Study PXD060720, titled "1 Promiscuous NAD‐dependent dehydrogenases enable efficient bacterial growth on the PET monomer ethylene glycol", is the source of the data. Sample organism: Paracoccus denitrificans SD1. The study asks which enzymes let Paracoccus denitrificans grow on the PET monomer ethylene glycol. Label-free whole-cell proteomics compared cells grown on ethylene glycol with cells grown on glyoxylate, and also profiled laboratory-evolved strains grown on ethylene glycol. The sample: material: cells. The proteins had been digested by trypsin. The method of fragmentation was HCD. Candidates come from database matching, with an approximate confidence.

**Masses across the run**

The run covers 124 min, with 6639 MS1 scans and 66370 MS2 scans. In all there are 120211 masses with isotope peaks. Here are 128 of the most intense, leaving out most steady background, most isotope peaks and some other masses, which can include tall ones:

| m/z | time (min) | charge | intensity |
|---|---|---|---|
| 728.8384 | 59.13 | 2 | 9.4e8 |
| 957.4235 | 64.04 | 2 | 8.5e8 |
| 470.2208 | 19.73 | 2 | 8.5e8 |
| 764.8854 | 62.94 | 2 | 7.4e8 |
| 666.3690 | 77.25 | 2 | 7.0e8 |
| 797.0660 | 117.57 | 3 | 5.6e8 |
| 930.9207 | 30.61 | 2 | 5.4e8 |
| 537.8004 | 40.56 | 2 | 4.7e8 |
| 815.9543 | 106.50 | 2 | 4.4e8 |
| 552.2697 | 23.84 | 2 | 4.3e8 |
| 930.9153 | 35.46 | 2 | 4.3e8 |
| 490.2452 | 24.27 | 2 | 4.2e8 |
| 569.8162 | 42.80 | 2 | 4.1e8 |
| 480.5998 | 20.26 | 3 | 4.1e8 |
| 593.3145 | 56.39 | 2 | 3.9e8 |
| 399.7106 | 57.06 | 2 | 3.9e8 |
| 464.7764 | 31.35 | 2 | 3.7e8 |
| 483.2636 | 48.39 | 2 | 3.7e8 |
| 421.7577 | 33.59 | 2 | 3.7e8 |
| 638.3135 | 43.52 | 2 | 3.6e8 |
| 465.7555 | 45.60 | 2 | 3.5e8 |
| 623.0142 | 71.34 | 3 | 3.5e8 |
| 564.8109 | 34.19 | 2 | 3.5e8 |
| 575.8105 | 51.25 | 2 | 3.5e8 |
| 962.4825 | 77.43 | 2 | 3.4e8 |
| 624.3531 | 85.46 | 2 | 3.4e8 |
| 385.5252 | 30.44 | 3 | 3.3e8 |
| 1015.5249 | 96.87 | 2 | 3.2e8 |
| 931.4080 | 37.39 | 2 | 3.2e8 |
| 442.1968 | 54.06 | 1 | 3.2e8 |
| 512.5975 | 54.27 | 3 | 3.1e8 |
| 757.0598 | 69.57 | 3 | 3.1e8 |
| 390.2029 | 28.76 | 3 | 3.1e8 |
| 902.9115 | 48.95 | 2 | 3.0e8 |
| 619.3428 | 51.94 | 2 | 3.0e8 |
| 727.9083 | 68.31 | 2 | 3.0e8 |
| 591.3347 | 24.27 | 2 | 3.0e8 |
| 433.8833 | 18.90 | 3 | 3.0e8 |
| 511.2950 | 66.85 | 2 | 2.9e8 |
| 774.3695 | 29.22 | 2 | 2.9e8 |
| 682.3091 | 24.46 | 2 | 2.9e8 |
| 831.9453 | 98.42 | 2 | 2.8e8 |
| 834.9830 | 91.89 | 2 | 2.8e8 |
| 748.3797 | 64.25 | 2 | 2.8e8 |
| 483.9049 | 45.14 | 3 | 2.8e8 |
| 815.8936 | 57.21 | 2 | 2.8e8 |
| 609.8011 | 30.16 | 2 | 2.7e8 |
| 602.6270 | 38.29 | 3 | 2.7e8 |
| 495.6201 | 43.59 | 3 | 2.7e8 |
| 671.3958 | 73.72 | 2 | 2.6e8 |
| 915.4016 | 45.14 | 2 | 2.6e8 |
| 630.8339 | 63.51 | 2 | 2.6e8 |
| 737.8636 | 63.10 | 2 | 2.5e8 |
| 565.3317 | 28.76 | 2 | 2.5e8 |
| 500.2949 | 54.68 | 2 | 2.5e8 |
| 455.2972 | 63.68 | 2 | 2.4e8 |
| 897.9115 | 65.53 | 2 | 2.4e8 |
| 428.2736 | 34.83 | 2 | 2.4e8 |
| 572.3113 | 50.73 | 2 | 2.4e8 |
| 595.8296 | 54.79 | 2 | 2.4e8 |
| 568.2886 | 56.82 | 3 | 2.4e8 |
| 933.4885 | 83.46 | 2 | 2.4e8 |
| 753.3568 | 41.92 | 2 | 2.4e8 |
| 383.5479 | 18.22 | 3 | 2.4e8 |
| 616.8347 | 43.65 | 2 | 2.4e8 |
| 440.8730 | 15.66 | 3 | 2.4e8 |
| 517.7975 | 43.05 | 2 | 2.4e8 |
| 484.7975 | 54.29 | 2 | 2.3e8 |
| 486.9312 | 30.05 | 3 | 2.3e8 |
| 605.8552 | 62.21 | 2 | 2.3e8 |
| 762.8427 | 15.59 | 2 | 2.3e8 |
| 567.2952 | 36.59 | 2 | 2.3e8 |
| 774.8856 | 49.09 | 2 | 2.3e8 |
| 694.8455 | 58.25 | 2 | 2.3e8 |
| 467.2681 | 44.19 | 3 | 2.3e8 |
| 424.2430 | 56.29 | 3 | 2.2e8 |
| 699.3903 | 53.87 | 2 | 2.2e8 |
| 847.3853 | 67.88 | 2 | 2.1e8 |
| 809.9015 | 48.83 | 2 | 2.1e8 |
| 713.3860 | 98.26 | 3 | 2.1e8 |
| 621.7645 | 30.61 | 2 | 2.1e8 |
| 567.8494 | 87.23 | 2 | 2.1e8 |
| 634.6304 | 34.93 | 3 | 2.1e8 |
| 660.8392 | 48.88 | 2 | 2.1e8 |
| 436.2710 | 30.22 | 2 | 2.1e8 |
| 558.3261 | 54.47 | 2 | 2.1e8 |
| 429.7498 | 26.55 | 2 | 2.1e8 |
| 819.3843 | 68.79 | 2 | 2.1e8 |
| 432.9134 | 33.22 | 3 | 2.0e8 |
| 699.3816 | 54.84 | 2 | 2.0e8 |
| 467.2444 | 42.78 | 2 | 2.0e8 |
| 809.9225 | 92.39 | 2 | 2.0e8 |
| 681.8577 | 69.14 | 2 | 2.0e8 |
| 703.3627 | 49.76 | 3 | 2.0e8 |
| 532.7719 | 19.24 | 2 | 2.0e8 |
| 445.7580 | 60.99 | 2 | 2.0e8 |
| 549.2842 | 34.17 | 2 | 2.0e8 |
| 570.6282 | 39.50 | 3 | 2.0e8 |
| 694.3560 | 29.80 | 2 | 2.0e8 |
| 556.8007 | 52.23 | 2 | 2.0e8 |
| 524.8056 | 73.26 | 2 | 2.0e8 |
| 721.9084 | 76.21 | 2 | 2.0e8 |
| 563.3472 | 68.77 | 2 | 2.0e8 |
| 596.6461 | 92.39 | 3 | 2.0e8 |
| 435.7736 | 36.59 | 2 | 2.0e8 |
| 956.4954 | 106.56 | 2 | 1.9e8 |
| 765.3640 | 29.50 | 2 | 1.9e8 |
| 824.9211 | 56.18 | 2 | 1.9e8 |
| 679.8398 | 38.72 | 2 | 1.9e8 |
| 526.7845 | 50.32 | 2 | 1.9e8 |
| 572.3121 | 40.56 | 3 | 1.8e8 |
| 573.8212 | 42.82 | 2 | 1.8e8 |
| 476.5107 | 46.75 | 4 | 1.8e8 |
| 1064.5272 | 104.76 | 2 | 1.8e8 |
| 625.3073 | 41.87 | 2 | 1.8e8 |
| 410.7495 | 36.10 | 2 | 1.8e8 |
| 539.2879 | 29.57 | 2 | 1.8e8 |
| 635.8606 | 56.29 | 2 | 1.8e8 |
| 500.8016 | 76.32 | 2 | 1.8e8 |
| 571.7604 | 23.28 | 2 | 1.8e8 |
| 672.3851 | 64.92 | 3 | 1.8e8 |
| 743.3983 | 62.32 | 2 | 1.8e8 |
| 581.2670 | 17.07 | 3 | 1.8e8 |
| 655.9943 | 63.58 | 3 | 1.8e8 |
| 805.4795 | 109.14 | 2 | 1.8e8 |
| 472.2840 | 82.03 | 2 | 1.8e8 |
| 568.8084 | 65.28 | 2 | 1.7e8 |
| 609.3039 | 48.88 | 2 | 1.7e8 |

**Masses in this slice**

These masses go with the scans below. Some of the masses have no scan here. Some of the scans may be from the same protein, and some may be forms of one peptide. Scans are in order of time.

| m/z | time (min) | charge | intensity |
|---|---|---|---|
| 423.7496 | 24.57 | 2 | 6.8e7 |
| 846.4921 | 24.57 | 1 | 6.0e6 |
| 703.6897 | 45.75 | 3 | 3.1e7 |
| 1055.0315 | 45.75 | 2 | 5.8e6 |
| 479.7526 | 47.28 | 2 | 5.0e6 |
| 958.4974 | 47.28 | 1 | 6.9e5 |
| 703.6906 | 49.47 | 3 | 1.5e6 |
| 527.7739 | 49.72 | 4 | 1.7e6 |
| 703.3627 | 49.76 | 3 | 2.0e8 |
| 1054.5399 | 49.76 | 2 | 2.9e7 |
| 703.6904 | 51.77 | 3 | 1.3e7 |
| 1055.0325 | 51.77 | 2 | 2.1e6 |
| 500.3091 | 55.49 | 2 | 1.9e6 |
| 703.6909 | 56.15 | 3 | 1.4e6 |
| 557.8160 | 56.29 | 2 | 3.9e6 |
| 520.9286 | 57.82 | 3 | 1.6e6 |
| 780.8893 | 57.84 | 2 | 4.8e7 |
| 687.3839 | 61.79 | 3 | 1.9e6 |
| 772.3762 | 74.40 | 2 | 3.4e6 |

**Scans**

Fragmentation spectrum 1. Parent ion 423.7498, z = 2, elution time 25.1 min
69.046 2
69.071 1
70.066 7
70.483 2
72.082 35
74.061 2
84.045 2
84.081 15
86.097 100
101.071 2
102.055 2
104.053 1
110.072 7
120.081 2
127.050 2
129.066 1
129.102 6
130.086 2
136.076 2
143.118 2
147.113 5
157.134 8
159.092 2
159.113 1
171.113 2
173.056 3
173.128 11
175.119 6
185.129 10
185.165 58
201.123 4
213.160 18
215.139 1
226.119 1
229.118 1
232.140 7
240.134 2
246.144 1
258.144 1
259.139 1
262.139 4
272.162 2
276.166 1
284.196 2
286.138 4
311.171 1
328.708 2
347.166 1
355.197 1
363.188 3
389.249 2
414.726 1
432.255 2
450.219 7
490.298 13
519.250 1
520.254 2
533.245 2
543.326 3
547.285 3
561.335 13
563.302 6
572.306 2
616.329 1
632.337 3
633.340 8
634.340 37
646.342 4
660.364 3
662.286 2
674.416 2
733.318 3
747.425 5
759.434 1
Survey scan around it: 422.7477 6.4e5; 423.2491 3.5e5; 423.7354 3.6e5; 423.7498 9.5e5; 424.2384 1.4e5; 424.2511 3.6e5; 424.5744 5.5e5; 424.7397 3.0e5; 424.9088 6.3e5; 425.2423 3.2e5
Ion assignments:
147.11 y1 +K
262.14 y2 +D
363.19 y3 +T
450.22 y4 +S
563.30 y5 +L
634.34 y6 +A
747.43 y7 +I
213.16 b2 +VI
284.20 b3 +A
129.10 y1-H2O
130.09 y1-NH3
616.33 y6-H2O
185.17 a2
157.13 IA-CO internal
173.13 LS-CO internal
185.13 IA internal
201.12 LS internal
272.16 ALS internal
72.08 immonium V
74.06 immonium T
84.08 immonium K-NH3
86.10 immonium L/I
Candidates, best first:
* VIALSTDK (prob. 99%)
From: Polysaccharide biosynthesis protein CapD (Pden_0093, A1AY66)
Further peaks fit a co-eluting peptide: GDLATITR, 2+, precursor 423.74. Ions: b2 173.06, y1 175.12, y2 276.17, b3 286.14, y3 389.25, y4 490.30, y5 561.34, y6 674.42

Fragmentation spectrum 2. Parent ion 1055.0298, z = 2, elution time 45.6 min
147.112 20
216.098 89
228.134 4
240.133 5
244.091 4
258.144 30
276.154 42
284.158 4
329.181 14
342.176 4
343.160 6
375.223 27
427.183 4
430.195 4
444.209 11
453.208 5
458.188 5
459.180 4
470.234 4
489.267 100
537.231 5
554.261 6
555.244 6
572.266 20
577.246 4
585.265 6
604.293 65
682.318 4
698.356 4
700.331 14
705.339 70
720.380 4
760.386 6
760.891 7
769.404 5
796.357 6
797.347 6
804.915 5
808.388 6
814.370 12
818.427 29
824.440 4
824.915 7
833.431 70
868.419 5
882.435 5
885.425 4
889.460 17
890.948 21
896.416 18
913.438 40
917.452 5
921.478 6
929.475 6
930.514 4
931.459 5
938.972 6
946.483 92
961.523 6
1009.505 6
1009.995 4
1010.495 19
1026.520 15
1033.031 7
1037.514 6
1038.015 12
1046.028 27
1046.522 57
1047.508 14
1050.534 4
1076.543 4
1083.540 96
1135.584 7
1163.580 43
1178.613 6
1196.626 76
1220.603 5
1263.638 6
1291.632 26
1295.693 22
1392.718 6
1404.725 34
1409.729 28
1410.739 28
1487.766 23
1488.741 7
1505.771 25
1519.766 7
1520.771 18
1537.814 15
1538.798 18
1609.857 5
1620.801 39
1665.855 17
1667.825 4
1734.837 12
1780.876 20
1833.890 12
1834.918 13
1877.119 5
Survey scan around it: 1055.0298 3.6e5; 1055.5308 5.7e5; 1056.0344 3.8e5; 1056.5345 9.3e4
Ion assignments:
147.11 y1 +K
276.15 y2 +E
375.22 y3 +V
489.27 y4 +N
604.29 y5 +N[Deamidated]
705.34 y6 +T
818.43 y7 +I
889.46 y8 +A
946.48 y9 +G
1083.54 y10 +H
1196.63 y11 +I
1295.69 y12 +V
1409.73 y13 +N
1537.81 y14 +Q
769.40 y14^2
804.92 y15^2 +A
1665.86 y16 +G
833.43 y16^2
1780.88 y17 +D
890.95 y17^2
216.10 b2 +TN
329.18 b3 +I
444.21 b4 +D
572.27 b6 +GA
700.33 b7 +Q
814.37 b8 +N
913.44 b9 +V
1026.52 b10 +I
1163.58 b11 +H
1220.60 b12 +G
1291.63 b13 +A
1404.73 b14 +I
1505.77 b15 +T
1620.80 b16 +N[Deamidated]
1734.84 b17 +N
1833.89 b18 +V
917.45 b18^2
258.14 y2-H2O
1178.61 y11-H2O
1392.72 y13-NH3
1519.77 y14-H2O
1520.77 y14-NH3
760.39 y14-H2O^2
760.89 y14-NH3^2
824.92 y16-NH3^2
882.44 y17-NH3^2
938.97 y18-NH3^2
427.18 b4-NH3
554.26 b6-H2O
555.24 b6-NH3
682.32 b7-H2O
796.36 b8-H2O
797.35 b8-NH3
896.42 b9-NH3
1009.51 b10-NH3
1487.77 b15-H2O
1488.74 b15-NH3
1135.58 a11
1263.64 a13
1046.03 prec-H2O^2
1046.52 prec-NH3^2
228.13 NI internal
244.09 DGA internal
342.18 QNV internal
343.16 NID internal
430.20 TN[Deamidated]NV internal
458.19 N[Deamidated]NVE internal
1410.74 y13 13C
Candidates, best first:
* TNIDGAQNVIHGAITN[Deamidated]NVEK (prob. 99%)
From: Polysaccharide biosynthesis protein CapD (Pden_0093, A1AY66)

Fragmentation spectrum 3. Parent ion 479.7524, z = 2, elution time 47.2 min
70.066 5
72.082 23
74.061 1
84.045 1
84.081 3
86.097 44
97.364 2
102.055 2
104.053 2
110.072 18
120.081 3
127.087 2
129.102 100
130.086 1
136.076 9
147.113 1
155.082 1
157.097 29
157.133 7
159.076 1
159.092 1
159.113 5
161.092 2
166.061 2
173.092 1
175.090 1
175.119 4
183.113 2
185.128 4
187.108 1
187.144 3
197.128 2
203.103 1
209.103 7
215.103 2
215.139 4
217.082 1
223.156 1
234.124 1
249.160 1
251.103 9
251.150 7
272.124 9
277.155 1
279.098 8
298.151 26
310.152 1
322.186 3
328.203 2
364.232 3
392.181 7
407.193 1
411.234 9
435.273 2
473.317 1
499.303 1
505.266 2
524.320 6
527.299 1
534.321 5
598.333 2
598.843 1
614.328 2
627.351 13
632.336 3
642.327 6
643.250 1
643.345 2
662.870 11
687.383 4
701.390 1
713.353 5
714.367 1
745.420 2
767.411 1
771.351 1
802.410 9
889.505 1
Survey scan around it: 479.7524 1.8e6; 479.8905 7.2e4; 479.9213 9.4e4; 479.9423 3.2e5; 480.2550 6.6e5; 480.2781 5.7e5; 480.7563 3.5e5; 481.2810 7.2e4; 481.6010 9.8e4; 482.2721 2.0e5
Ion assignments:
161.09 y2 +AA
298.15 y3 +H
411.23 y4 +I
524.32 y5 +I
687.38 y6 +Y
802.41 y7 +D
157.10 b2 +GV
272.12 b3 +D
643.35 b6-H2O
129.10 a2
187.11 VD-CO internal
209.10 HA internal
215.10 VD internal
223.16 IH-CO internal
249.16 YI-CO internal
251.10 DY-CO internal
251.15 IH internal
277.16 YI internal
279.10 DY internal
322.19 IHA internal
364.23 IIH internal
392.18 DYI internal
435.27 IIHA internal
505.27 DYII internal
527.30 YIIH internal
72.08 immonium V
86.10 immonium L/I
110.07 immonium H
136.08 immonium Y
Candidates, best first:
* GVDYIIHAA (prob. 99%)
From: Polysaccharide biosynthesis protein CapD (Pden_0093, A1AY66)

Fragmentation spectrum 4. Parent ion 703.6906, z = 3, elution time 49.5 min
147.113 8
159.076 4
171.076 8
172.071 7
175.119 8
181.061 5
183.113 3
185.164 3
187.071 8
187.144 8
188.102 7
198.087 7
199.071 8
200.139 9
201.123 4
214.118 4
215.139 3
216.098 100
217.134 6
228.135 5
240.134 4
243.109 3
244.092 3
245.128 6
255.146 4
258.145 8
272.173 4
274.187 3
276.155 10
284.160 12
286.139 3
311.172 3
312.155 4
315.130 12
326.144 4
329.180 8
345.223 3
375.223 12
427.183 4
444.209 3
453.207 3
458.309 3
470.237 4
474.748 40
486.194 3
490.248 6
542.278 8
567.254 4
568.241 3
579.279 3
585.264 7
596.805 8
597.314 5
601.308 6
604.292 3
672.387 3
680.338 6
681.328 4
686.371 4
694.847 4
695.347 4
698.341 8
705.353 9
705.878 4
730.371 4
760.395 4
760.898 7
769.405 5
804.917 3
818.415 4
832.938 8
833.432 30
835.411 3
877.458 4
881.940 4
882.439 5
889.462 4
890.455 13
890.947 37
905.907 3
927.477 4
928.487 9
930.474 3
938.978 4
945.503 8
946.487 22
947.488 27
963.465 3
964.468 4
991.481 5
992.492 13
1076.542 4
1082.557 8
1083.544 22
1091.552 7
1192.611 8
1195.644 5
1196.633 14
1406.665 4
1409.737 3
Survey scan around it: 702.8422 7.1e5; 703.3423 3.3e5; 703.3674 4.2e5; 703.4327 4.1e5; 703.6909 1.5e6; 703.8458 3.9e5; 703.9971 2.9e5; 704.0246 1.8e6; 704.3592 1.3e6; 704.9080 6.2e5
The same neutral mass as scan 2, at another charge, but 4 min later. A modification may sit on another residue here, which would move the fragments between the two sites. Recurring here: that scan's y9, y10, y11, y13, y14^2, y15^2, y16^2 and y17^2.
Ion assignments:
147.11 y1 +K
276.16 y2 +E
375.22 y3 +V
490.25 y4 +N[Deamidated]
604.29 y5 +N
705.35 y6 +T
818.42 y7 +I
889.46 y8 +A
946.49 y9 +G
1083.54 y10 +H
542.28 y10^2
1196.63 y11 +I
1409.74 y13 +NV
769.41 y14^2 +Q
804.92 y15^2 +A
833.43 y16^2 +G
890.95 y17^2 +D
947.49 y18^2 +I
216.10 b2 +TN
329.18 b3 +I
444.21 b4 +D
258.15 y2-H2O
928.49 y9-H2O
760.40 y14-H2O^2
760.90 y14-NH3^2
881.94 y17-H2O^2
882.44 y17-NH3^2
938.98 y18-NH3^2
198.09 b2-H2O
199.07 b2-NH3
311.17 b3-H2O
312.16 b3-NH3
427.18 b4-NH3
188.10 a2
187.14 IT-CO internal
200.14 NI-CO internal
214.12 NV internal
215.14 IT internal
228.14 NI internal
243.11 QN internal
244.09 DGA internal
286.14 IDG internal
Candidates, best first:
* TNIDGAQNVIHGAITNN[Deamidated]VEK (prob. 95%)
From: Polysaccharide biosynthesis protein CapD (Pden_0093, A1AY66)

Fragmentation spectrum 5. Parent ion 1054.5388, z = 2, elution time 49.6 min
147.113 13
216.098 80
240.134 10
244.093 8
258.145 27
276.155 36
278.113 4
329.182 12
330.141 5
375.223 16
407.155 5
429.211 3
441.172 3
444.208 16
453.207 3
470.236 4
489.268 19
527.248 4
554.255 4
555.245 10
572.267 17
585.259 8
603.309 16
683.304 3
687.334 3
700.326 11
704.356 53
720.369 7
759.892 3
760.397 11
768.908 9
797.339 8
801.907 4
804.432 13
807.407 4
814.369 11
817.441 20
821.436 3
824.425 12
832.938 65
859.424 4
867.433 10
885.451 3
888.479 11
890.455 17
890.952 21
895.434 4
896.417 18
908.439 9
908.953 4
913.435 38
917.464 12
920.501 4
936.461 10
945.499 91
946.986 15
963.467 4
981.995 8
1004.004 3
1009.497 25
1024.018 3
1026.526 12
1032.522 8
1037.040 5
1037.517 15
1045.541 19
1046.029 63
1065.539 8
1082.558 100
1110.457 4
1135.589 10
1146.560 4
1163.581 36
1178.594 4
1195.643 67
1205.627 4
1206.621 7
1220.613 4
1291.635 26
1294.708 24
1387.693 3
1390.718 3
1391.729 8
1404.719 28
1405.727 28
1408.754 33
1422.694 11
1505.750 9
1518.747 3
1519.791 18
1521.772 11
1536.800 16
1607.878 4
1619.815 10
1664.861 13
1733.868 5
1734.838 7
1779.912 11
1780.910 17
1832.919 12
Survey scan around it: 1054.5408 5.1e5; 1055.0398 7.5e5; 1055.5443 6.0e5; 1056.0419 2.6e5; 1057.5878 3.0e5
Relative to scan 2, the neutral mass is about 0.98 Da lighter. Shared peaks include scan 2's b11, b12, b13, b14, y1, y2, y3 and y4. Shifted by that mass: scan 2's b16 to 1619.82, b17 to 1733.87, b18 to 1832.92, y5 to 603.31, y6 to 704.36.
Ion assignments:
147.11 y1 +K
276.16 y2 +E
375.22 y3 +V
489.27 y4 +N
603.31 y5 +N
704.36 y6 +T
817.44 y7 +I
888.48 y8 +A
945.50 y9 +G
1082.56 y10 +H
1195.64 y11 +I
1294.71 y12 +V
1408.75 y13 +N
1536.80 y14 +Q
768.91 y14^2
804.43 y15^2 +A
1664.86 y16 +G
832.94 y16^2
1779.91 y17 +D
890.46 y17^2
946.99 y18^2 +I
216.10 b2 +TN
329.18 b3 +I
444.21 b4 +D
572.27 b6 +GA
700.33 b7 +Q
814.37 b8 +N
913.44 b9 +V
1026.53 b10 +I
1163.58 b11 +H
1220.61 b12 +G
1291.64 b13 +A
1404.72 b14 +I
1619.82 b16 +TN
1733.87 b17 +N
867.43 b17^2
1832.92 b18 +V
258.15 y2-H2O
687.33 y6-NH3
1065.54 y10-NH3
1391.73 y13-NH3
1519.79 y14-NH3
760.40 y14-NH3^2
824.43 y16-NH3^2
554.26 b6-H2O
555.25 b6-NH3
683.30 b7-NH3
797.34 b8-NH3
895.43 b9-H2O
896.42 b9-NH3
1009.50 b10-NH3
1146.56 b11-NH3
1387.69 b14-NH3
1135.59 a11
1045.54 prec-H2O^2
1046.03 prec-NH3^2
244.09 DGA internal
330.14 TNN internal
429.21 TNNV internal
890.95 y17^2 13C
1405.73 b14 13C
1780.91 y17 13C
Candidates, best first:
* TNIDGAQNVIHGAITNNVEK (prob. 99%)
From: Polysaccharide biosynthesis protein CapD (Pden_0093, A1AY66)

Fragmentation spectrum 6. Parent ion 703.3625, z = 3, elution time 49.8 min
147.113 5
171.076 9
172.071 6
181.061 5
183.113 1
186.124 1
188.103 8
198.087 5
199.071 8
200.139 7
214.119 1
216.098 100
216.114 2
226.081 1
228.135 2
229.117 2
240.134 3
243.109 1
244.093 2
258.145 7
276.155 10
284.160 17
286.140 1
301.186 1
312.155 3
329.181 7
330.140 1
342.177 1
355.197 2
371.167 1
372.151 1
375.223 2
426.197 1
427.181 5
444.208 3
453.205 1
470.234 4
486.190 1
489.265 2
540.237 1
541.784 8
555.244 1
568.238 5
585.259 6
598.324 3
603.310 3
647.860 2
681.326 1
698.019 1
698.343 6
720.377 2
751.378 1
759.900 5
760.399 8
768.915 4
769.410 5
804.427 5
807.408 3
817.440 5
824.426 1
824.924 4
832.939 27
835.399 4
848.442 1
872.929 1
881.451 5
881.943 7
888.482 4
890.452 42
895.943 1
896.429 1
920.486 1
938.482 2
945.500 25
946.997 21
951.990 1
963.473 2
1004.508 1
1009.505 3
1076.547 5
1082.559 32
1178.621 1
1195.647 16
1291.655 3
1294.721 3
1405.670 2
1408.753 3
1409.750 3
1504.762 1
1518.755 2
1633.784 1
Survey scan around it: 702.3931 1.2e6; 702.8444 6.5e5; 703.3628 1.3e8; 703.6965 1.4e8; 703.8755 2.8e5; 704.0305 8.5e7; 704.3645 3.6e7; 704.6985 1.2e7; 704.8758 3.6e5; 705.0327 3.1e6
Same neutral mass as scan 5, in a different charge state and at about the same time. Recurring here: scan 5's y11, y12, y13, y14^2, y15^2, y16^2, y17^2 and y18^2.
Ion assignments:
147.11 y1 +K
276.16 y2 +E
375.22 y3 +V
489.27 y4 +N
603.31 y5 +N
817.44 y7 +IT
888.48 y8 +A
945.50 y9 +G
1082.56 y10 +H
541.78 y10^2
1195.65 y11 +I
598.32 y11^2
1294.72 y12 +V
647.86 y12^2
1408.75 y13 +N
768.92 y14^2 +Q
804.43 y15^2 +A
832.94 y16^2 +G
890.45 y17^2 +D
947.00 y18^2 +I
216.10 b2 +TN
329.18 b3 +I
444.21 b4 +D
258.15 y2-H2O
1178.62 y11-NH3
759.90 y14-H2O^2
760.40 y14-NH3^2
824.43 y16-NH3^2
881.45 y17-H2O^2
881.94 y17-NH3^2
938.48 y18-NH3^2
198.09 b2-H2O
199.07 b2-NH3
312.16 b3-NH3
426.20 b4-H2O
427.18 b4-NH3
555.24 b6-NH3
188.10 a2
301.19 a3
186.12 NV-CO internal
200.14 NI-CO internal
214.12 NV internal
228.14 NI internal
229.12 ID internal
243.11 QN internal
244.09 DGA internal
286.14 IDG internal
330.14 TNN internal
342.18 QNV internal
371.17 GAQN internal
372.15 DGAQ internal
769.41 y14^2 13C
1409.75 y13 13C
Candidates, best first:
* TNIDGAQNVIHGAITNNVEK (prob. 99%)
From: Polysaccharide biosynthesis protein CapD (Pden_0093, A1AY66)

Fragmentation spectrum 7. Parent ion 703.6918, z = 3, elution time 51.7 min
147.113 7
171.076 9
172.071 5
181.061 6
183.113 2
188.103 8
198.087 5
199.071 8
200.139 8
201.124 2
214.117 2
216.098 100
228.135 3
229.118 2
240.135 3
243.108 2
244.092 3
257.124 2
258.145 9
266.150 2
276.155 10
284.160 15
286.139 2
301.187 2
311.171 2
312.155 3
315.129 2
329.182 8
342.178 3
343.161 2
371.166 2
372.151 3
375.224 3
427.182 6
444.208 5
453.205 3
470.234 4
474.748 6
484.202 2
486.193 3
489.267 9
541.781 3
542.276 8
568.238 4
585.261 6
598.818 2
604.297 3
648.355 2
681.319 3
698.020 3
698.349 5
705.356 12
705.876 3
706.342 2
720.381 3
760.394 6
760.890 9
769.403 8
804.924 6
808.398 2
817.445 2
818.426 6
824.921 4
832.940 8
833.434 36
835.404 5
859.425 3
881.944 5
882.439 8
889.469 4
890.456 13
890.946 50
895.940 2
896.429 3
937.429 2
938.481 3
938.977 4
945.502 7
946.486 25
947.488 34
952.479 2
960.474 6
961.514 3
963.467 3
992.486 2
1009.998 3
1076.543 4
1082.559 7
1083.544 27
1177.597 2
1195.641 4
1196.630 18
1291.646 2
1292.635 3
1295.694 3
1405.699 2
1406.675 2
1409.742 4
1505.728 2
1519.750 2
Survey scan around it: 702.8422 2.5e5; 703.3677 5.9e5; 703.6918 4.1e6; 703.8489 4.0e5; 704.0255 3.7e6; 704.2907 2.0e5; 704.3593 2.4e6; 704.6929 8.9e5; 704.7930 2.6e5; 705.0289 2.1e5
The same precursor as scan 4, but 2 min later. A modification may sit on another residue here, which would move the fragments between the two sites. Shared peaks include that scan's y10^2, y11, y13, y14^2, y15^2, y16^2, y17^2 and y18^2.
Ion assignments:
147.11 y1 +K
276.16 y2 +E
375.22 y3 +V
489.27 y4 +N
604.30 y5 +N[Deamidated]
818.43 y7 +IT
889.47 y8 +A
946.49 y9 +G
1083.54 y10 +H
542.28 y10^2
1196.63 y11 +I
598.82 y11^2
1295.69 y12 +V
648.36 y12^2
1409.74 y13 +N
769.40 y14^2 +Q
804.92 y15^2 +A
833.43 y16^2 +G
890.95 y17^2 +D
947.49 y18^2 +I
216.10 b2 +TN
329.18 b3 +I
444.21 b4 +D
1291.65 b13
258.15 y2-H2O
760.39 y14-H2O^2
760.89 y14-NH3^2
824.92 y16-NH3^2
881.94 y17-H2O^2
882.44 y17-NH3^2
938.48 y18-H2O^2
938.98 y18-NH3^2
198.09 b2-H2O
199.07 b2-NH3
311.17 b3-H2O
312.16 b3-NH3
427.18 b4-NH3
484.20 b5-NH3
188.10 a2
301.19 a3
698.02 prec-NH3^3
200.14 NI-CO internal
201.12 ID-CO internal
214.12 NV internal
228.14 NI internal
229.12 ID internal
243.11 QN internal
244.09 DGA internal
257.12 GAQ internal
286.14 IDG internal
342.18 QNV internal
343.16 NID internal
371.17 GAQN internal
372.15 DGAQ internal
698.35 prec-NH3^3 13C
Candidates, best first:
* TNIDGAQNVIHGAITN[Deamidated]NVEK (prob. 95%)
From: Polysaccharide biosynthesis protein CapD (Pden_0093, A1AY66)

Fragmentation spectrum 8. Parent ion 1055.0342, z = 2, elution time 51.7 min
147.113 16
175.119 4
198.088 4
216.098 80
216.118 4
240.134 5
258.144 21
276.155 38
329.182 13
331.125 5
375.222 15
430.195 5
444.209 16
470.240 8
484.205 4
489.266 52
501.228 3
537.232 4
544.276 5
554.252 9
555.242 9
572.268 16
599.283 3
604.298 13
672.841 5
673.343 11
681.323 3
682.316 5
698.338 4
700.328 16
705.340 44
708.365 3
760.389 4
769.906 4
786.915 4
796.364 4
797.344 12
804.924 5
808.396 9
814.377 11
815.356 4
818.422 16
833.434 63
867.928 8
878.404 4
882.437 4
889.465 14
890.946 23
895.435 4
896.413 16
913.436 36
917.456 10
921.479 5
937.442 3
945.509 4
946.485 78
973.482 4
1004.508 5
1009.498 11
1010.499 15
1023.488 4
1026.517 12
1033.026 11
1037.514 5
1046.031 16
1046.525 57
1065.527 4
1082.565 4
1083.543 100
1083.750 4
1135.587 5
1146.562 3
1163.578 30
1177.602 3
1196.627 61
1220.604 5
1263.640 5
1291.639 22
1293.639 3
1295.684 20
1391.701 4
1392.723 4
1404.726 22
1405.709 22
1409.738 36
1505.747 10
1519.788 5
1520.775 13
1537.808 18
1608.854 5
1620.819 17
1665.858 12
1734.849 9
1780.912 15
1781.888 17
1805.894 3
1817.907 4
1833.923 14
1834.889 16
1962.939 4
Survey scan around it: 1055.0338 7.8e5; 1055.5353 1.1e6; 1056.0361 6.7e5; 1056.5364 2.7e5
The same neutral mass as scan 7, in a different charge state and at about the same time. The peaks in common include that scan's y9, y10, y11, y12, y13, y15^2, y16^2 and y17^2.
Ion assignments:
147.11 y1 +K
276.16 y2 +E
375.22 y3 +V
489.27 y4 +N
604.30 y5 +N[Deamidated]
705.34 y6 +T
818.42 y7 +I
889.47 y8 +A
946.49 y9 +G
1083.54 y10 +H
1196.63 y11 +I
1295.68 y12 +V
1409.74 y13 +N
1537.81 y14 +Q
1608.85 y15 +A
804.92 y15^2
1665.86 y16 +G
833.43 y16^2
890.95 y17^2 +D
1004.51 y19^2 +NI
216.10 b2 +TN
329.18 b3 +I
444.21 b4 +D
501.23 b5 +G
572.27 b6 +A
700.33 b7 +Q
814.38 b8 +N
913.44 b9 +V
1026.52 b10 +I
1163.58 b11 +H
1220.60 b12 +G
1291.64 b13 +A
1404.73 b14 +I
1620.82 b16 +TN[Deamidated]
1734.85 b17 +N
867.93 b17^2
1833.92 b18 +V
917.46 b18^2
1962.94 b19 +E
258.14 y2-H2O
1065.53 y10-H2O
1392.72 y13-NH3
1519.79 y14-H2O
1520.78 y14-NH3
760.39 y14-H2O^2
882.44 y17-NH3^2
198.09 b2-H2O
484.21 b5-NH3
554.25 b6-H2O
555.24 b6-NH3
682.32 b7-H2O
796.36 b8-H2O
797.34 b8-NH3
895.44 b9-H2O
896.41 b9-NH3
1009.50 b10-NH3
1146.56 b11-NH3
544.28 a6
1135.59 a11
1263.64 a13
1046.03 prec-H2O^2
1046.53 prec-NH3^2
331.13 TN[Deamidated]N internal
430.20 TN[Deamidated]NV internal
Candidates, best first:
* TNIDGAQNVIHGAITN[Deamidated]NVEK (prob. 99%)
From: Polysaccharide biosynthesis protein CapD (Pden_0093, A1AY66)

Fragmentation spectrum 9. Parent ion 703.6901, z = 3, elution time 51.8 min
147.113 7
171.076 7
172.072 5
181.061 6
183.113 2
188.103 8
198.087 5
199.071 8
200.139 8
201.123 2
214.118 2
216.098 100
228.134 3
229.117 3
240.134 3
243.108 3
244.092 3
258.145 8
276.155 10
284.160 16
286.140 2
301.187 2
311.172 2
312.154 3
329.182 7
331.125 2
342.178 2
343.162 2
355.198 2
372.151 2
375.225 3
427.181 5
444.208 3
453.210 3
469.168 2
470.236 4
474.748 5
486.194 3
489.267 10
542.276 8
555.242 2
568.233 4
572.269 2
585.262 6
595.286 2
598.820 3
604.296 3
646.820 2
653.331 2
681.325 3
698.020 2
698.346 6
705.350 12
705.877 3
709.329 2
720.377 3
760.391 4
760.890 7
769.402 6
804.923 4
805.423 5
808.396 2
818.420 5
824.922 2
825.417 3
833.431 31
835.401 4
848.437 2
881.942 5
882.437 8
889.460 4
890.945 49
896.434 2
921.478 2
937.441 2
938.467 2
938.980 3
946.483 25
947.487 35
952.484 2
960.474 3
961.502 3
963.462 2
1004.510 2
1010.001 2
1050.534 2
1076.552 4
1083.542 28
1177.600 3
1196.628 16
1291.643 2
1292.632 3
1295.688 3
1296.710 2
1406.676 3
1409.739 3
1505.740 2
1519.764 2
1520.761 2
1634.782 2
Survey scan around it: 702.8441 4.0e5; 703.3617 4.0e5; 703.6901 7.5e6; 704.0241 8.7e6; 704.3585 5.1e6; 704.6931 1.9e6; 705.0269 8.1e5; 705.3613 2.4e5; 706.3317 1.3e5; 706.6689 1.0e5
The same precursor as scan 4, but 2 min later. A modification may sit on another residue here, which would move the fragments between the two sites. The peaks in common include scan 4's y10^2, y11, y13, y14^2, y15^2, y16^2, y17^2 and y18^2.
Ion assignments:
147.11 y1 +K
276.16 y2 +E
375.23 y3 +V
489.27 y4 +N
604.30 y5 +N[Deamidated]
818.42 y7 +IT
889.46 y8 +A
946.48 y9 +G
1083.54 y10 +H
542.28 y10^2
1196.63 y11 +I
598.82 y11^2
1295.69 y12 +V
1409.74 y13 +N
769.40 y14^2 +Q
804.92 y15^2 +A
833.43 y16^2 +G
890.95 y17^2 +D
947.49 y18^2 +I
1004.51 y19^2 +N
216.10 b2 +TN
329.18 b3 +I
444.21 b4 +D
572.27 b6 +GA
1291.64 b13
258.15 y2-H2O
1520.76 y14-NH3
760.39 y14-H2O^2
760.89 y14-NH3^2
824.92 y16-NH3^2
881.94 y17-H2O^2
882.44 y17-NH3^2
938.98 y18-NH3^2
198.09 b2-H2O
199.07 b2-NH3
311.17 b3-H2O
312.15 b3-NH3
427.18 b4-NH3
555.24 b6-NH3
188.10 a2
301.19 a3
698.02 prec-NH3^3
200.14 NI-CO internal
201.12 ID-CO internal
214.12 NV internal
228.13 NI internal
229.12 ID internal
243.11 QN internal
244.09 DGA internal
286.14 IDG internal
331.13 TN[Deamidated]N internal
342.18 QNV internal
343.16 NID internal
372.15 DGAQ internal
805.42 y15^2 13C
825.42 y16-NH3^2 13C
Candidates, best first:
* TNIDGAQNVIHGAITN[Deamidated]NVEK (prob. 95%)
From: Polysaccharide biosynthesis protein CapD (Pden_0093, A1AY66)

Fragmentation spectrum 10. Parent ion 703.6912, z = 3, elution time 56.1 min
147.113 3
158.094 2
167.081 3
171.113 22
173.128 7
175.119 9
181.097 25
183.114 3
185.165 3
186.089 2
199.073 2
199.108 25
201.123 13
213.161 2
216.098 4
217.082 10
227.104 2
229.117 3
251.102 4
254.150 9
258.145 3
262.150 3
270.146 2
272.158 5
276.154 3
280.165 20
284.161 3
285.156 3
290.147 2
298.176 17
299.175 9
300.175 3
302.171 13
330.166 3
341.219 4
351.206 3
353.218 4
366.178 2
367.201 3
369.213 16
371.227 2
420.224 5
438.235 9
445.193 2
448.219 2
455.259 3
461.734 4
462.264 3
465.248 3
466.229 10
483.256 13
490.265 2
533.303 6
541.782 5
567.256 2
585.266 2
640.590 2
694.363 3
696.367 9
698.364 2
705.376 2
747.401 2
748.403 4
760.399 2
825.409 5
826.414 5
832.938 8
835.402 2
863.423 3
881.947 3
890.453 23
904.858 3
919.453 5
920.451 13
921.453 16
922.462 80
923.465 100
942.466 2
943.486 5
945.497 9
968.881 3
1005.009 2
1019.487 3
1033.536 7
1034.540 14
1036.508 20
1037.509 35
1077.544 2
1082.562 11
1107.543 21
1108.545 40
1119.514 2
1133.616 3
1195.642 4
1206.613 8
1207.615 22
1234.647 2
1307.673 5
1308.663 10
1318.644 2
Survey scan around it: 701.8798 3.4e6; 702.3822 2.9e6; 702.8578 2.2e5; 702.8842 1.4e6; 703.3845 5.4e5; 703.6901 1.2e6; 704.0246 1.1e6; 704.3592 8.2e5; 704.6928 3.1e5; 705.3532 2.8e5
Compared with scan 6, the neutral mass is about 0.99 Da heavier. The peaks in common include that scan's y1, y2, y9, y10, y10^2, y11, y16^2 and y17^2. Shifted by that mass: scan 6's b2 to 217.08, b3 to 330.17, b4 to 445.19.
Ion assignments:
147.11 y1 +K
276.15 y2 +E
945.50 y9
1082.56 y10 +H
541.78 y10^2
1195.64 y11 +I
832.94 y16^2
890.45 y17^2 +D
217.08 b2 +TN[Deamidated]
330.17 b3 +I
445.19 b4 +D
258.15 y2-H2O
696.37 y13-NH3^2
760.40 y14-NH3^2
881.95 y17-NH3^2
199.07 b2-H2O
302.17 a3
Candidates, best first:
* TN[Deamidated]IDGAQNVIHGAITNNVEK (prob. 85%)
* something else (prob. 15%)
From: Polysaccharide biosynthesis protein CapD (Pden_0093, A1AY66)

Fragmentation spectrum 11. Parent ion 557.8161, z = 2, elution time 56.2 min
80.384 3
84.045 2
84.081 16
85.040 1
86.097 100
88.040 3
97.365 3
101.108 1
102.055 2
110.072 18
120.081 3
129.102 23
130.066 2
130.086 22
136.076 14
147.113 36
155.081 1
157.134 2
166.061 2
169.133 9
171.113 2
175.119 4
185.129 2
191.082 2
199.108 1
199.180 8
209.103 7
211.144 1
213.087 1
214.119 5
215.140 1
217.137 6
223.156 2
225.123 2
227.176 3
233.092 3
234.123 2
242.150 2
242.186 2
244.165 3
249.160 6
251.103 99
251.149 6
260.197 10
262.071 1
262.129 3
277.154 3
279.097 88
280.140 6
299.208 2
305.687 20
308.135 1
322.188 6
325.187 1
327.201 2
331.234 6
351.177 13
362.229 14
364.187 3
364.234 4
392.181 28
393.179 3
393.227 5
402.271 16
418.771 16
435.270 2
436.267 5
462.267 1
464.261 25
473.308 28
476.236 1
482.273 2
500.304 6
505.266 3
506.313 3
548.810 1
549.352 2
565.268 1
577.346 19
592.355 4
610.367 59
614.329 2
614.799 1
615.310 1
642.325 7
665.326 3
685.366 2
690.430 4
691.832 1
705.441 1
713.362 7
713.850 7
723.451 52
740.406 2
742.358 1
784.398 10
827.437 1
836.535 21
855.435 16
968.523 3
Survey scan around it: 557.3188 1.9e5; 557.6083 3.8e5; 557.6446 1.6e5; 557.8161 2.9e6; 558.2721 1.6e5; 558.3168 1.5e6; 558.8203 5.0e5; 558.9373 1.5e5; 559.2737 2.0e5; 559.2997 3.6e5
Ion assignments:
147.11 y1 +K
260.20 y2 +L
331.23 y3 +A
402.27 y4 +A
473.31 y5 +A
610.37 y6 +H
305.69 y6^2
723.45 y7 +I
362.23 y7^2
836.54 y8 +I
418.77 y8^2
500.30 y9^2 +Y
279.10 b2 +DY
392.18 b3 +I
505.27 b4 +I
642.33 b5 +H
713.36 b6 +A
784.40 b7 +A
855.44 b8 +A
968.52 b9 +L
129.10 y1-H2O
130.09 y1-NH3
242.19 y2-H2O
88.04 a1
251.10 a2
364.19 a3
614.33 a5
685.37 a6
827.44 a8
548.81 prec-H2O^2
157.13 AL-CO internal
185.13 AL internal
199.18 II-CO internal
209.10 HA internal
214.12 AAA internal
223.16 IH-CO internal
227.18 II internal
249.16 YI-CO internal
251.15 IH internal
277.15 YI internal
280.14 HAA internal
322.19 IHA internal
327.20 AAAL internal
351.18 HAAA internal
364.23 IIH internal
393.23 IHAA internal
435.27 IIHA internal
84.08 immonium K-NH3
86.10 immonium L/I
101.11 immonium K
110.07 immonium H
136.08 immonium Y
Candidates, best first:
* DYIIHAAALK (prob. 99%)
From: Polysaccharide biosynthesis protein CapD (Pden_0093, A1AY66)

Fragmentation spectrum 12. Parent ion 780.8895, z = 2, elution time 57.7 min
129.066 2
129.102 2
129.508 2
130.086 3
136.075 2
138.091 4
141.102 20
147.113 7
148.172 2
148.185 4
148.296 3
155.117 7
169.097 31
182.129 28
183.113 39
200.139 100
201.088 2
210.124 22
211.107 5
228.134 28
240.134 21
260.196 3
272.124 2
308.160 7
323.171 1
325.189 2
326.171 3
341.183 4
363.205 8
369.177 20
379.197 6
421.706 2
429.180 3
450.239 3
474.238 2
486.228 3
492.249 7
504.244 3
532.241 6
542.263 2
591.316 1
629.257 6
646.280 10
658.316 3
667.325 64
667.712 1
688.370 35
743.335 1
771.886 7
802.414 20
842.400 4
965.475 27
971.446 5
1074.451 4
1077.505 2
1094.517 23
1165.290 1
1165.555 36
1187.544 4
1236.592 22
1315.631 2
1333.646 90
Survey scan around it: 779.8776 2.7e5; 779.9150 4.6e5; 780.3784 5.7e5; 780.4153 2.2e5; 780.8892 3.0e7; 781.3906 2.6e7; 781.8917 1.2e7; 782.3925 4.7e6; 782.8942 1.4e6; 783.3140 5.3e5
Ion assignments:
147.11 y1 +K
260.20 y2 +I
363.21 y3 +C
492.25 y4 +E
591.32 y5 +V
688.37 y6 +P
802.41 y7 +N
965.48 y8 +Y
1094.52 y9 +E
1165.56 y10 +A
1236.59 y11 +A
1333.65 y12 +P
667.33 y12^2
228.13 b2 +QV
325.19 b3 +P
129.10 y1-H2O
130.09 y1-NH3
474.24 y4-H2O
1315.63 y12-H2O
658.32 y12-H2O^2
210.12 b2-H2O
211.11 b2-NH3
308.16 b3-NH3
379.20 b4-NH3
450.24 b5-NH3
200.14 a2
771.89 prec-H2O^2
141.10 PA-CO internal
169.10 PA internal
201.09 AE internal
240.13 PAA internal
272.12 AAE internal
326.17 PVE internal
369.18 PAAE internal
429.18 PVEC internal
532.24 PAAEY internal
542.26 PVECI internal
646.28 PAAEYN internal
136.08 immonium Y
Candidates, best first:
* QVPAAEYNPVECIK (prob. 90%)
From: Polysaccharide biosynthesis protein CapD (Pden_0093, A1AY66)

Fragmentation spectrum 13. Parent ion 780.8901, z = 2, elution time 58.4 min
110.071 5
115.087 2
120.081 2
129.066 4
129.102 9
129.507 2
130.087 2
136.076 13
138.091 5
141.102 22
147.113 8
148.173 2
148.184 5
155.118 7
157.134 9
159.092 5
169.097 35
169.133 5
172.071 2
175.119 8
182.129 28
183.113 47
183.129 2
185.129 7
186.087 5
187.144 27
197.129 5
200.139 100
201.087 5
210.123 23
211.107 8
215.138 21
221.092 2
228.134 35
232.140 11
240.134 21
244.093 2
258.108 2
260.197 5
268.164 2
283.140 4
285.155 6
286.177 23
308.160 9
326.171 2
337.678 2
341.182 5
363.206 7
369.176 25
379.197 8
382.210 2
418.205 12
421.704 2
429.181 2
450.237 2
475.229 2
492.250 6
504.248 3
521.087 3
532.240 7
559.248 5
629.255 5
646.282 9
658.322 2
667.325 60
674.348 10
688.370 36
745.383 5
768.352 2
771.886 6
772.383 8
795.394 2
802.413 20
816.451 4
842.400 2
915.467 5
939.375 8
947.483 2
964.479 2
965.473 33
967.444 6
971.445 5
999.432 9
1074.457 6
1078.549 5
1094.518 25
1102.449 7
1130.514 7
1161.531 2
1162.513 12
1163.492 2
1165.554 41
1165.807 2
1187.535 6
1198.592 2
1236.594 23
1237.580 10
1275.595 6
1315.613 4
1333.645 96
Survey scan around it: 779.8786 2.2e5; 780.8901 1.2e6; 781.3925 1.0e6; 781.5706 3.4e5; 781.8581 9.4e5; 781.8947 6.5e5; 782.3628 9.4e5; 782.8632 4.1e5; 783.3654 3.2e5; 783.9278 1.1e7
Same precursor as scan 12. Shared peaks include scan 12's y6, y7, y8, y9, y10, y11, y12 and y12^2.
Ion assignments:
147.11 y1 +K
260.20 y2 +I
363.21 y3 +C
492.25 y4 +E
688.37 y6 +PV
802.41 y7 +N
965.47 y8 +Y
1094.52 y9 +E
1165.55 y10 +A
1236.59 y11 +A
1333.65 y12 +P
667.33 y12^2
228.13 b2 +QV
129.10 y1-H2O
130.09 y1-NH3
658.32 y12-H2O^2
210.12 b2-H2O
211.11 b2-NH3
308.16 b3-NH3
379.20 b4-NH3
450.24 b5-NH3
200.14 a2
771.89 prec-H2O^2
772.38 prec-NH3^2
141.10 PA-CO internal
169.10 PA internal
169.13 VP-CO internal
197.13 VP internal
201.09 AE internal
240.13 PAA internal
268.16 VPA internal
326.17 PVE internal
369.18 PAAE internal
429.18 PVEC internal
532.24 PAAEY internal
646.28 PAAEYN internal
136.08 immonium Y
Candidates, best first:
* QVPAAEYNPVECIK (prob. 90%)
From: Polysaccharide biosynthesis protein CapD (Pden_0093, A1AY66)

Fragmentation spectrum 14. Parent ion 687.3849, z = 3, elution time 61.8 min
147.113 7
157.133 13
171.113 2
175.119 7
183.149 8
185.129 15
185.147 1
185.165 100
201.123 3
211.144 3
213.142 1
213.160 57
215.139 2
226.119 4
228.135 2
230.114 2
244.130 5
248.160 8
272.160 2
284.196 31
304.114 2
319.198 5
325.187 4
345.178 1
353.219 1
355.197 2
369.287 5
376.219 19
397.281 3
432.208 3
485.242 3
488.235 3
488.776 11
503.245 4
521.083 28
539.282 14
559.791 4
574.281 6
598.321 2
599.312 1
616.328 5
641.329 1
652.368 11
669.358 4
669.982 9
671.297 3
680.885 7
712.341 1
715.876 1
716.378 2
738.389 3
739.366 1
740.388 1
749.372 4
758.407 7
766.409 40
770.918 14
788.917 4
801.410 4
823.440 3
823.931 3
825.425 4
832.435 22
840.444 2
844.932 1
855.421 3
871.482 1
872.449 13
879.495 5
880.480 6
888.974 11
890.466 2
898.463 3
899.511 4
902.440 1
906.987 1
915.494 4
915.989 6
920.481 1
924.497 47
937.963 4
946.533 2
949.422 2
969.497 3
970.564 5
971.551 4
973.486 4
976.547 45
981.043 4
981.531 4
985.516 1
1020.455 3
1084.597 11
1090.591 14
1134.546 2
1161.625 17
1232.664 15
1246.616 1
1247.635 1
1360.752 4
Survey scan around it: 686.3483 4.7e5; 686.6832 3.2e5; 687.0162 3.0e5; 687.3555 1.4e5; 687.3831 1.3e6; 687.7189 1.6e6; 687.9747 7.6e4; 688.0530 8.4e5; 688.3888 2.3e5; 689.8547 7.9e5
Relative to scan 1, the neutral mass is about 1213.65 Da heavier. Shared peaks include scan 1's b2, b3 and y1.
Ion assignments:
147.11 y1 +K
248.16 y2 +T
319.20 y3 +A
376.22 y4 +G
539.28 y5 +Y
652.37 y6 +L
766.41 y7 +N
879.50 y8 +I
976.55 y9 +P
488.78 y9^2
1090.59 y10 +N
1161.63 y11 +A
1232.66 y12 +A
1360.75 y13 +K
680.89 y13^2
738.39 y14^2 +D
788.92 y15^2 +T
832.44 y16^2 +S
888.97 y17^2 +L
924.50 y18^2 +A
981.04 y19^2 +I
213.16 b2 +VI
284.20 b3 +A
397.28 b4 +L
899.51 b9
970.56 b10 +A
1084.60 b11 +N
871.48 b17^2
906.99 b18^2 +A
823.44 y16-H2O^2
823.93 y16-NH3^2
915.49 y18-H2O^2
915.99 y18-NH3^2
185.17 a2
369.29 a4
157.13 IA-CO internal
183.15 PI-CO internal
185.13 IA internal
201.12 LS internal
211.14 PI internal
228.14 IN internal
230.11 GAT internal
244.13 DK internal
272.16 ALS internal
304.11 STD internal
325.19 NPI internal
345.18 TDK internal
432.21 STDK internal
Candidates, best first:
* VIALSTDKAANPINLYGATK (prob. 99%)
From: Polysaccharide biosynthesis protein CapD (Pden_0093, A1AY66)

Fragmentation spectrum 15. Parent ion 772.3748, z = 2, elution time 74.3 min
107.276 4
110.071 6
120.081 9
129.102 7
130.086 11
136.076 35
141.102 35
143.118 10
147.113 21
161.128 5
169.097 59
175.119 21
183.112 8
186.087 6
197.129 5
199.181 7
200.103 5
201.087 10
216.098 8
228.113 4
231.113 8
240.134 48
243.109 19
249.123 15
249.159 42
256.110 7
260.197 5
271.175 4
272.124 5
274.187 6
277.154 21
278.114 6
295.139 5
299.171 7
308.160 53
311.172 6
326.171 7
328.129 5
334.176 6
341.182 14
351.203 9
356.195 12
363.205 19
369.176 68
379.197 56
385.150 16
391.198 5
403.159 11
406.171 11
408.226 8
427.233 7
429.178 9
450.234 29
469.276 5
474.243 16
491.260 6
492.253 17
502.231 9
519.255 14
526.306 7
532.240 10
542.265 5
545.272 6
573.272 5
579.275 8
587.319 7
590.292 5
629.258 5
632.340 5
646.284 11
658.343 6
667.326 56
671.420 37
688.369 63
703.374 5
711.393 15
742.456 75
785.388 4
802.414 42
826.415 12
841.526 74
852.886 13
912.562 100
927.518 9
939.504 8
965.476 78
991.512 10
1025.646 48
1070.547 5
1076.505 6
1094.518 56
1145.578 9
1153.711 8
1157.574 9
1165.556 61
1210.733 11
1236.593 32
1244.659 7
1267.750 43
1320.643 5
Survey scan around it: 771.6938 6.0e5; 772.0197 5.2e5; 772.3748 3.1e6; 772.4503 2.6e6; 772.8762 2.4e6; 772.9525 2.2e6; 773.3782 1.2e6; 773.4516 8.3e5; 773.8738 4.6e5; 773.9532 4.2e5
Compared with scan 12, this peptide measures about 17.03 Da lighter. Shared peaks include that scan's y4, y6, y7, y8, y9, y10, y11 and y12^2. Moved by the same mass: that scan's b3 to 308.16.
Ion assignments:
147.11 y1 +K
260.20 y2 +I
363.21 y3 +C
492.25 y4 +E
688.37 y6 +PV
802.41 y7 +N
965.48 y8 +Y
1094.52 y9 +E
1165.56 y10 +A
1236.59 y11 +A
667.33 y12^2 +P
308.16 b3 +[-17.0265]-QVP
379.20 b4 +A
450.23 b5 +A
579.28 b6 +E
129.10 y1-H2O
130.09 y1-NH3
474.24 y4-H2O
785.39 y7-NH3
1076.51 y9-H2O
183.11 a2
351.20 a4
240.13 PAA internal
272.12 AAE internal
311.17 NPV internal
326.17 PVE internal
369.18 PAAE internal
429.18 PVEC internal
532.24 PAAEY internal
542.27 PVECI internal
646.28 PAAEYN internal
136.08 immonium Y
Candidates, best first:
* [-17.0265]-QVPAAEYNPVECIK (prob. 90%)
From: Polysaccharide biosynthesis protein CapD (Pden_0093, A1AY66)
Further peaks fit a co-eluting peptide: LYGGQLAVAGNIIVR, 2+, precursor 772.45. Ions: y1 175.12, y2 274.19, b2 277.15, b3 334.18, b4 391.20, b5 519.26, b6 632.34, y6 671.42, b7 703.37, y7 742.46, y8 841.53, y9 912.56, y10 1025.65, y11 1153.71, y12 1210.73, y13 1267.75

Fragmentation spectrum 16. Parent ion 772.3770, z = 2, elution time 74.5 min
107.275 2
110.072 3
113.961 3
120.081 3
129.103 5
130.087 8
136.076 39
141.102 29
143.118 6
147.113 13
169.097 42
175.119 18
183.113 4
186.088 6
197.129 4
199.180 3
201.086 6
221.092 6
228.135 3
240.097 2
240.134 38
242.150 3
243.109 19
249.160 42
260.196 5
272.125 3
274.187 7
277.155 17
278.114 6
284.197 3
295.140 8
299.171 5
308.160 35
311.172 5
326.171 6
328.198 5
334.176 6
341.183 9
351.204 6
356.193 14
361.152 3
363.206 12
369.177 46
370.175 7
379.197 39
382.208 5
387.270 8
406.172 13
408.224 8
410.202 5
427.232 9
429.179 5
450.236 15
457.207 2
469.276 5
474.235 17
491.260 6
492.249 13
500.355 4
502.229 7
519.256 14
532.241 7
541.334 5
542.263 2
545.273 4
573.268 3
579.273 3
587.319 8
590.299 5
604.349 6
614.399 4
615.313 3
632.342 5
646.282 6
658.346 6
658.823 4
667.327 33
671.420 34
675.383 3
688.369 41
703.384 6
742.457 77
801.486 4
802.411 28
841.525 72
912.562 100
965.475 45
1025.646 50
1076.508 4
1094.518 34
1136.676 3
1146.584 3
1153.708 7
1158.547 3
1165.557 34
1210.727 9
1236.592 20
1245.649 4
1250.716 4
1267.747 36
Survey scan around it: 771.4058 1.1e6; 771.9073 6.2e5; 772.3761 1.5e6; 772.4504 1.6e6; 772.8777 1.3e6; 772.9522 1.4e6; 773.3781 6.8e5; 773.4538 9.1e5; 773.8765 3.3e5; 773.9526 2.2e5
Same precursor as scan 15 and at about the same time. The peaks in common include scan 15's y4, y6, y7, y8, y9, y10, y11 and y12^2.
Ion assignments:
147.11 y1 +K
260.20 y2 +I
363.21 y3 +C
492.25 y4 +E
688.37 y6 +PV
802.41 y7 +N
965.48 y8 +Y
1094.52 y9 +E
1165.56 y10 +A
1236.59 y11 +A
667.33 y12^2 +P
308.16 b3 +[-17.0265]-QVP
379.20 b4 +A
450.24 b5 +A
579.27 b6 +E
129.10 y1-H2O
130.09 y1-NH3
474.24 y4-H2O
1076.51 y9-H2O
183.11 a2
351.20 a4
240.13 PAA internal
272.13 AAE internal
311.17 NPV internal
326.17 PVE internal
369.18 PAAE internal
429.18 PVEC internal
532.24 PAAEY internal
542.26 PVECI internal
646.28 PAAEYN internal
136.08 immonium Y
Candidates, best first:
* [-17.0265]-QVPAAEYNPVECIK (prob. 90%)
From: Polysaccharide biosynthesis protein CapD (Pden_0093, A1AY66)
Further peaks fit a co-eluting peptide: LYGGQLAVAGNIIVR, 2+, precursor 772.45. Ions: y1 175.12, y2 274.19, b2 277.16, b3 334.18, y3 387.27, y4 500.36, b5 519.26, y5 614.40, b6 632.34, y6 671.42, y7 742.46, y8 841.53, y9 912.56, y10 1025.65, y11 1153.71, y12 1210.73, y13 1267.75

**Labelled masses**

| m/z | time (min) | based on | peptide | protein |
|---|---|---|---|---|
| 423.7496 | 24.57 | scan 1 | VIALSTDK | Polysaccharide biosynthesis protein CapD (A1AY66) |
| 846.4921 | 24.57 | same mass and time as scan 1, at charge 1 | VIALSTDK | Polysaccharide biosynthesis protein CapD (A1AY66) |
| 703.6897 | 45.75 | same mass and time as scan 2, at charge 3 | TNIDGAQNVIHGAITN[Deamidated]NVEK | Polysaccharide biosynthesis protein CapD (A1AY66) |
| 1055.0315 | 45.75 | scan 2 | TNIDGAQNVIHGAITN[Deamidated]NVEK | Polysaccharide biosynthesis protein CapD (A1AY66) |
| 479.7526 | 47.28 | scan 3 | GVDYIIHAA | Polysaccharide biosynthesis protein CapD (A1AY66) |
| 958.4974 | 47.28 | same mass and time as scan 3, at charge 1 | GVDYIIHAA | Polysaccharide biosynthesis protein CapD (A1AY66) |
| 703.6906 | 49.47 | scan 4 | TNIDGAQNVIHGAITNN[Deamidated]VEK | Polysaccharide biosynthesis protein CapD (A1AY66) |
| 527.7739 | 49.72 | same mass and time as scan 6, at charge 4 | TNIDGAQNVIHGAITNNVEK | Polysaccharide biosynthesis protein CapD (A1AY66) |
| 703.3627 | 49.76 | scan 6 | TNIDGAQNVIHGAITNNVEK | Polysaccharide biosynthesis protein CapD (A1AY66) |
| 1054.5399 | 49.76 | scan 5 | TNIDGAQNVIHGAITNNVEK | Polysaccharide biosynthesis protein CapD (A1AY66) |
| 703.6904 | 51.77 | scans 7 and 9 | TNIDGAQNVIHGAITN[Deamidated]NVEK | Polysaccharide biosynthesis protein CapD (A1AY66) |
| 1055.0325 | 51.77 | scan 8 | TNIDGAQNVIHGAITN[Deamidated]NVEK | Polysaccharide biosynthesis protein CapD (A1AY66) |
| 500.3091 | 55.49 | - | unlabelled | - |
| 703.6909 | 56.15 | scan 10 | TN[Deamidated]IDGAQNVIHGAITNNVEK | Polysaccharide biosynthesis protein CapD (A1AY66) |
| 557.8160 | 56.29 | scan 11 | DYIIHAAALK | Polysaccharide biosynthesis protein CapD (A1AY66) |
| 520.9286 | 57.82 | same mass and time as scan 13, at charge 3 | QVPAAEYNPVECIK | Polysaccharide biosynthesis protein CapD (A1AY66) |
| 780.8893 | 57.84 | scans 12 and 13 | QVPAAEYNPVECIK | Polysaccharide biosynthesis protein CapD (A1AY66) |
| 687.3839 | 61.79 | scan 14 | VIALSTDKAANPINLYGATK | Polysaccharide biosynthesis protein CapD (A1AY66) |
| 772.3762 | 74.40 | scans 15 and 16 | [-17.0265]-QVPAAEYNPVECIK | Polysaccharide biosynthesis protein CapD (A1AY66) |

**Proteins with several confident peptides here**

- Scans 1, 2, 3, 4, 5, 6, 7, 8, 9, 10, 11, 12, 13, 14, 15 and 16: 6 peptides of Polysaccharide biosynthesis protein CapD (Pden_0093, A1AY66). These scans cover residues 74-139 of its 333 residues.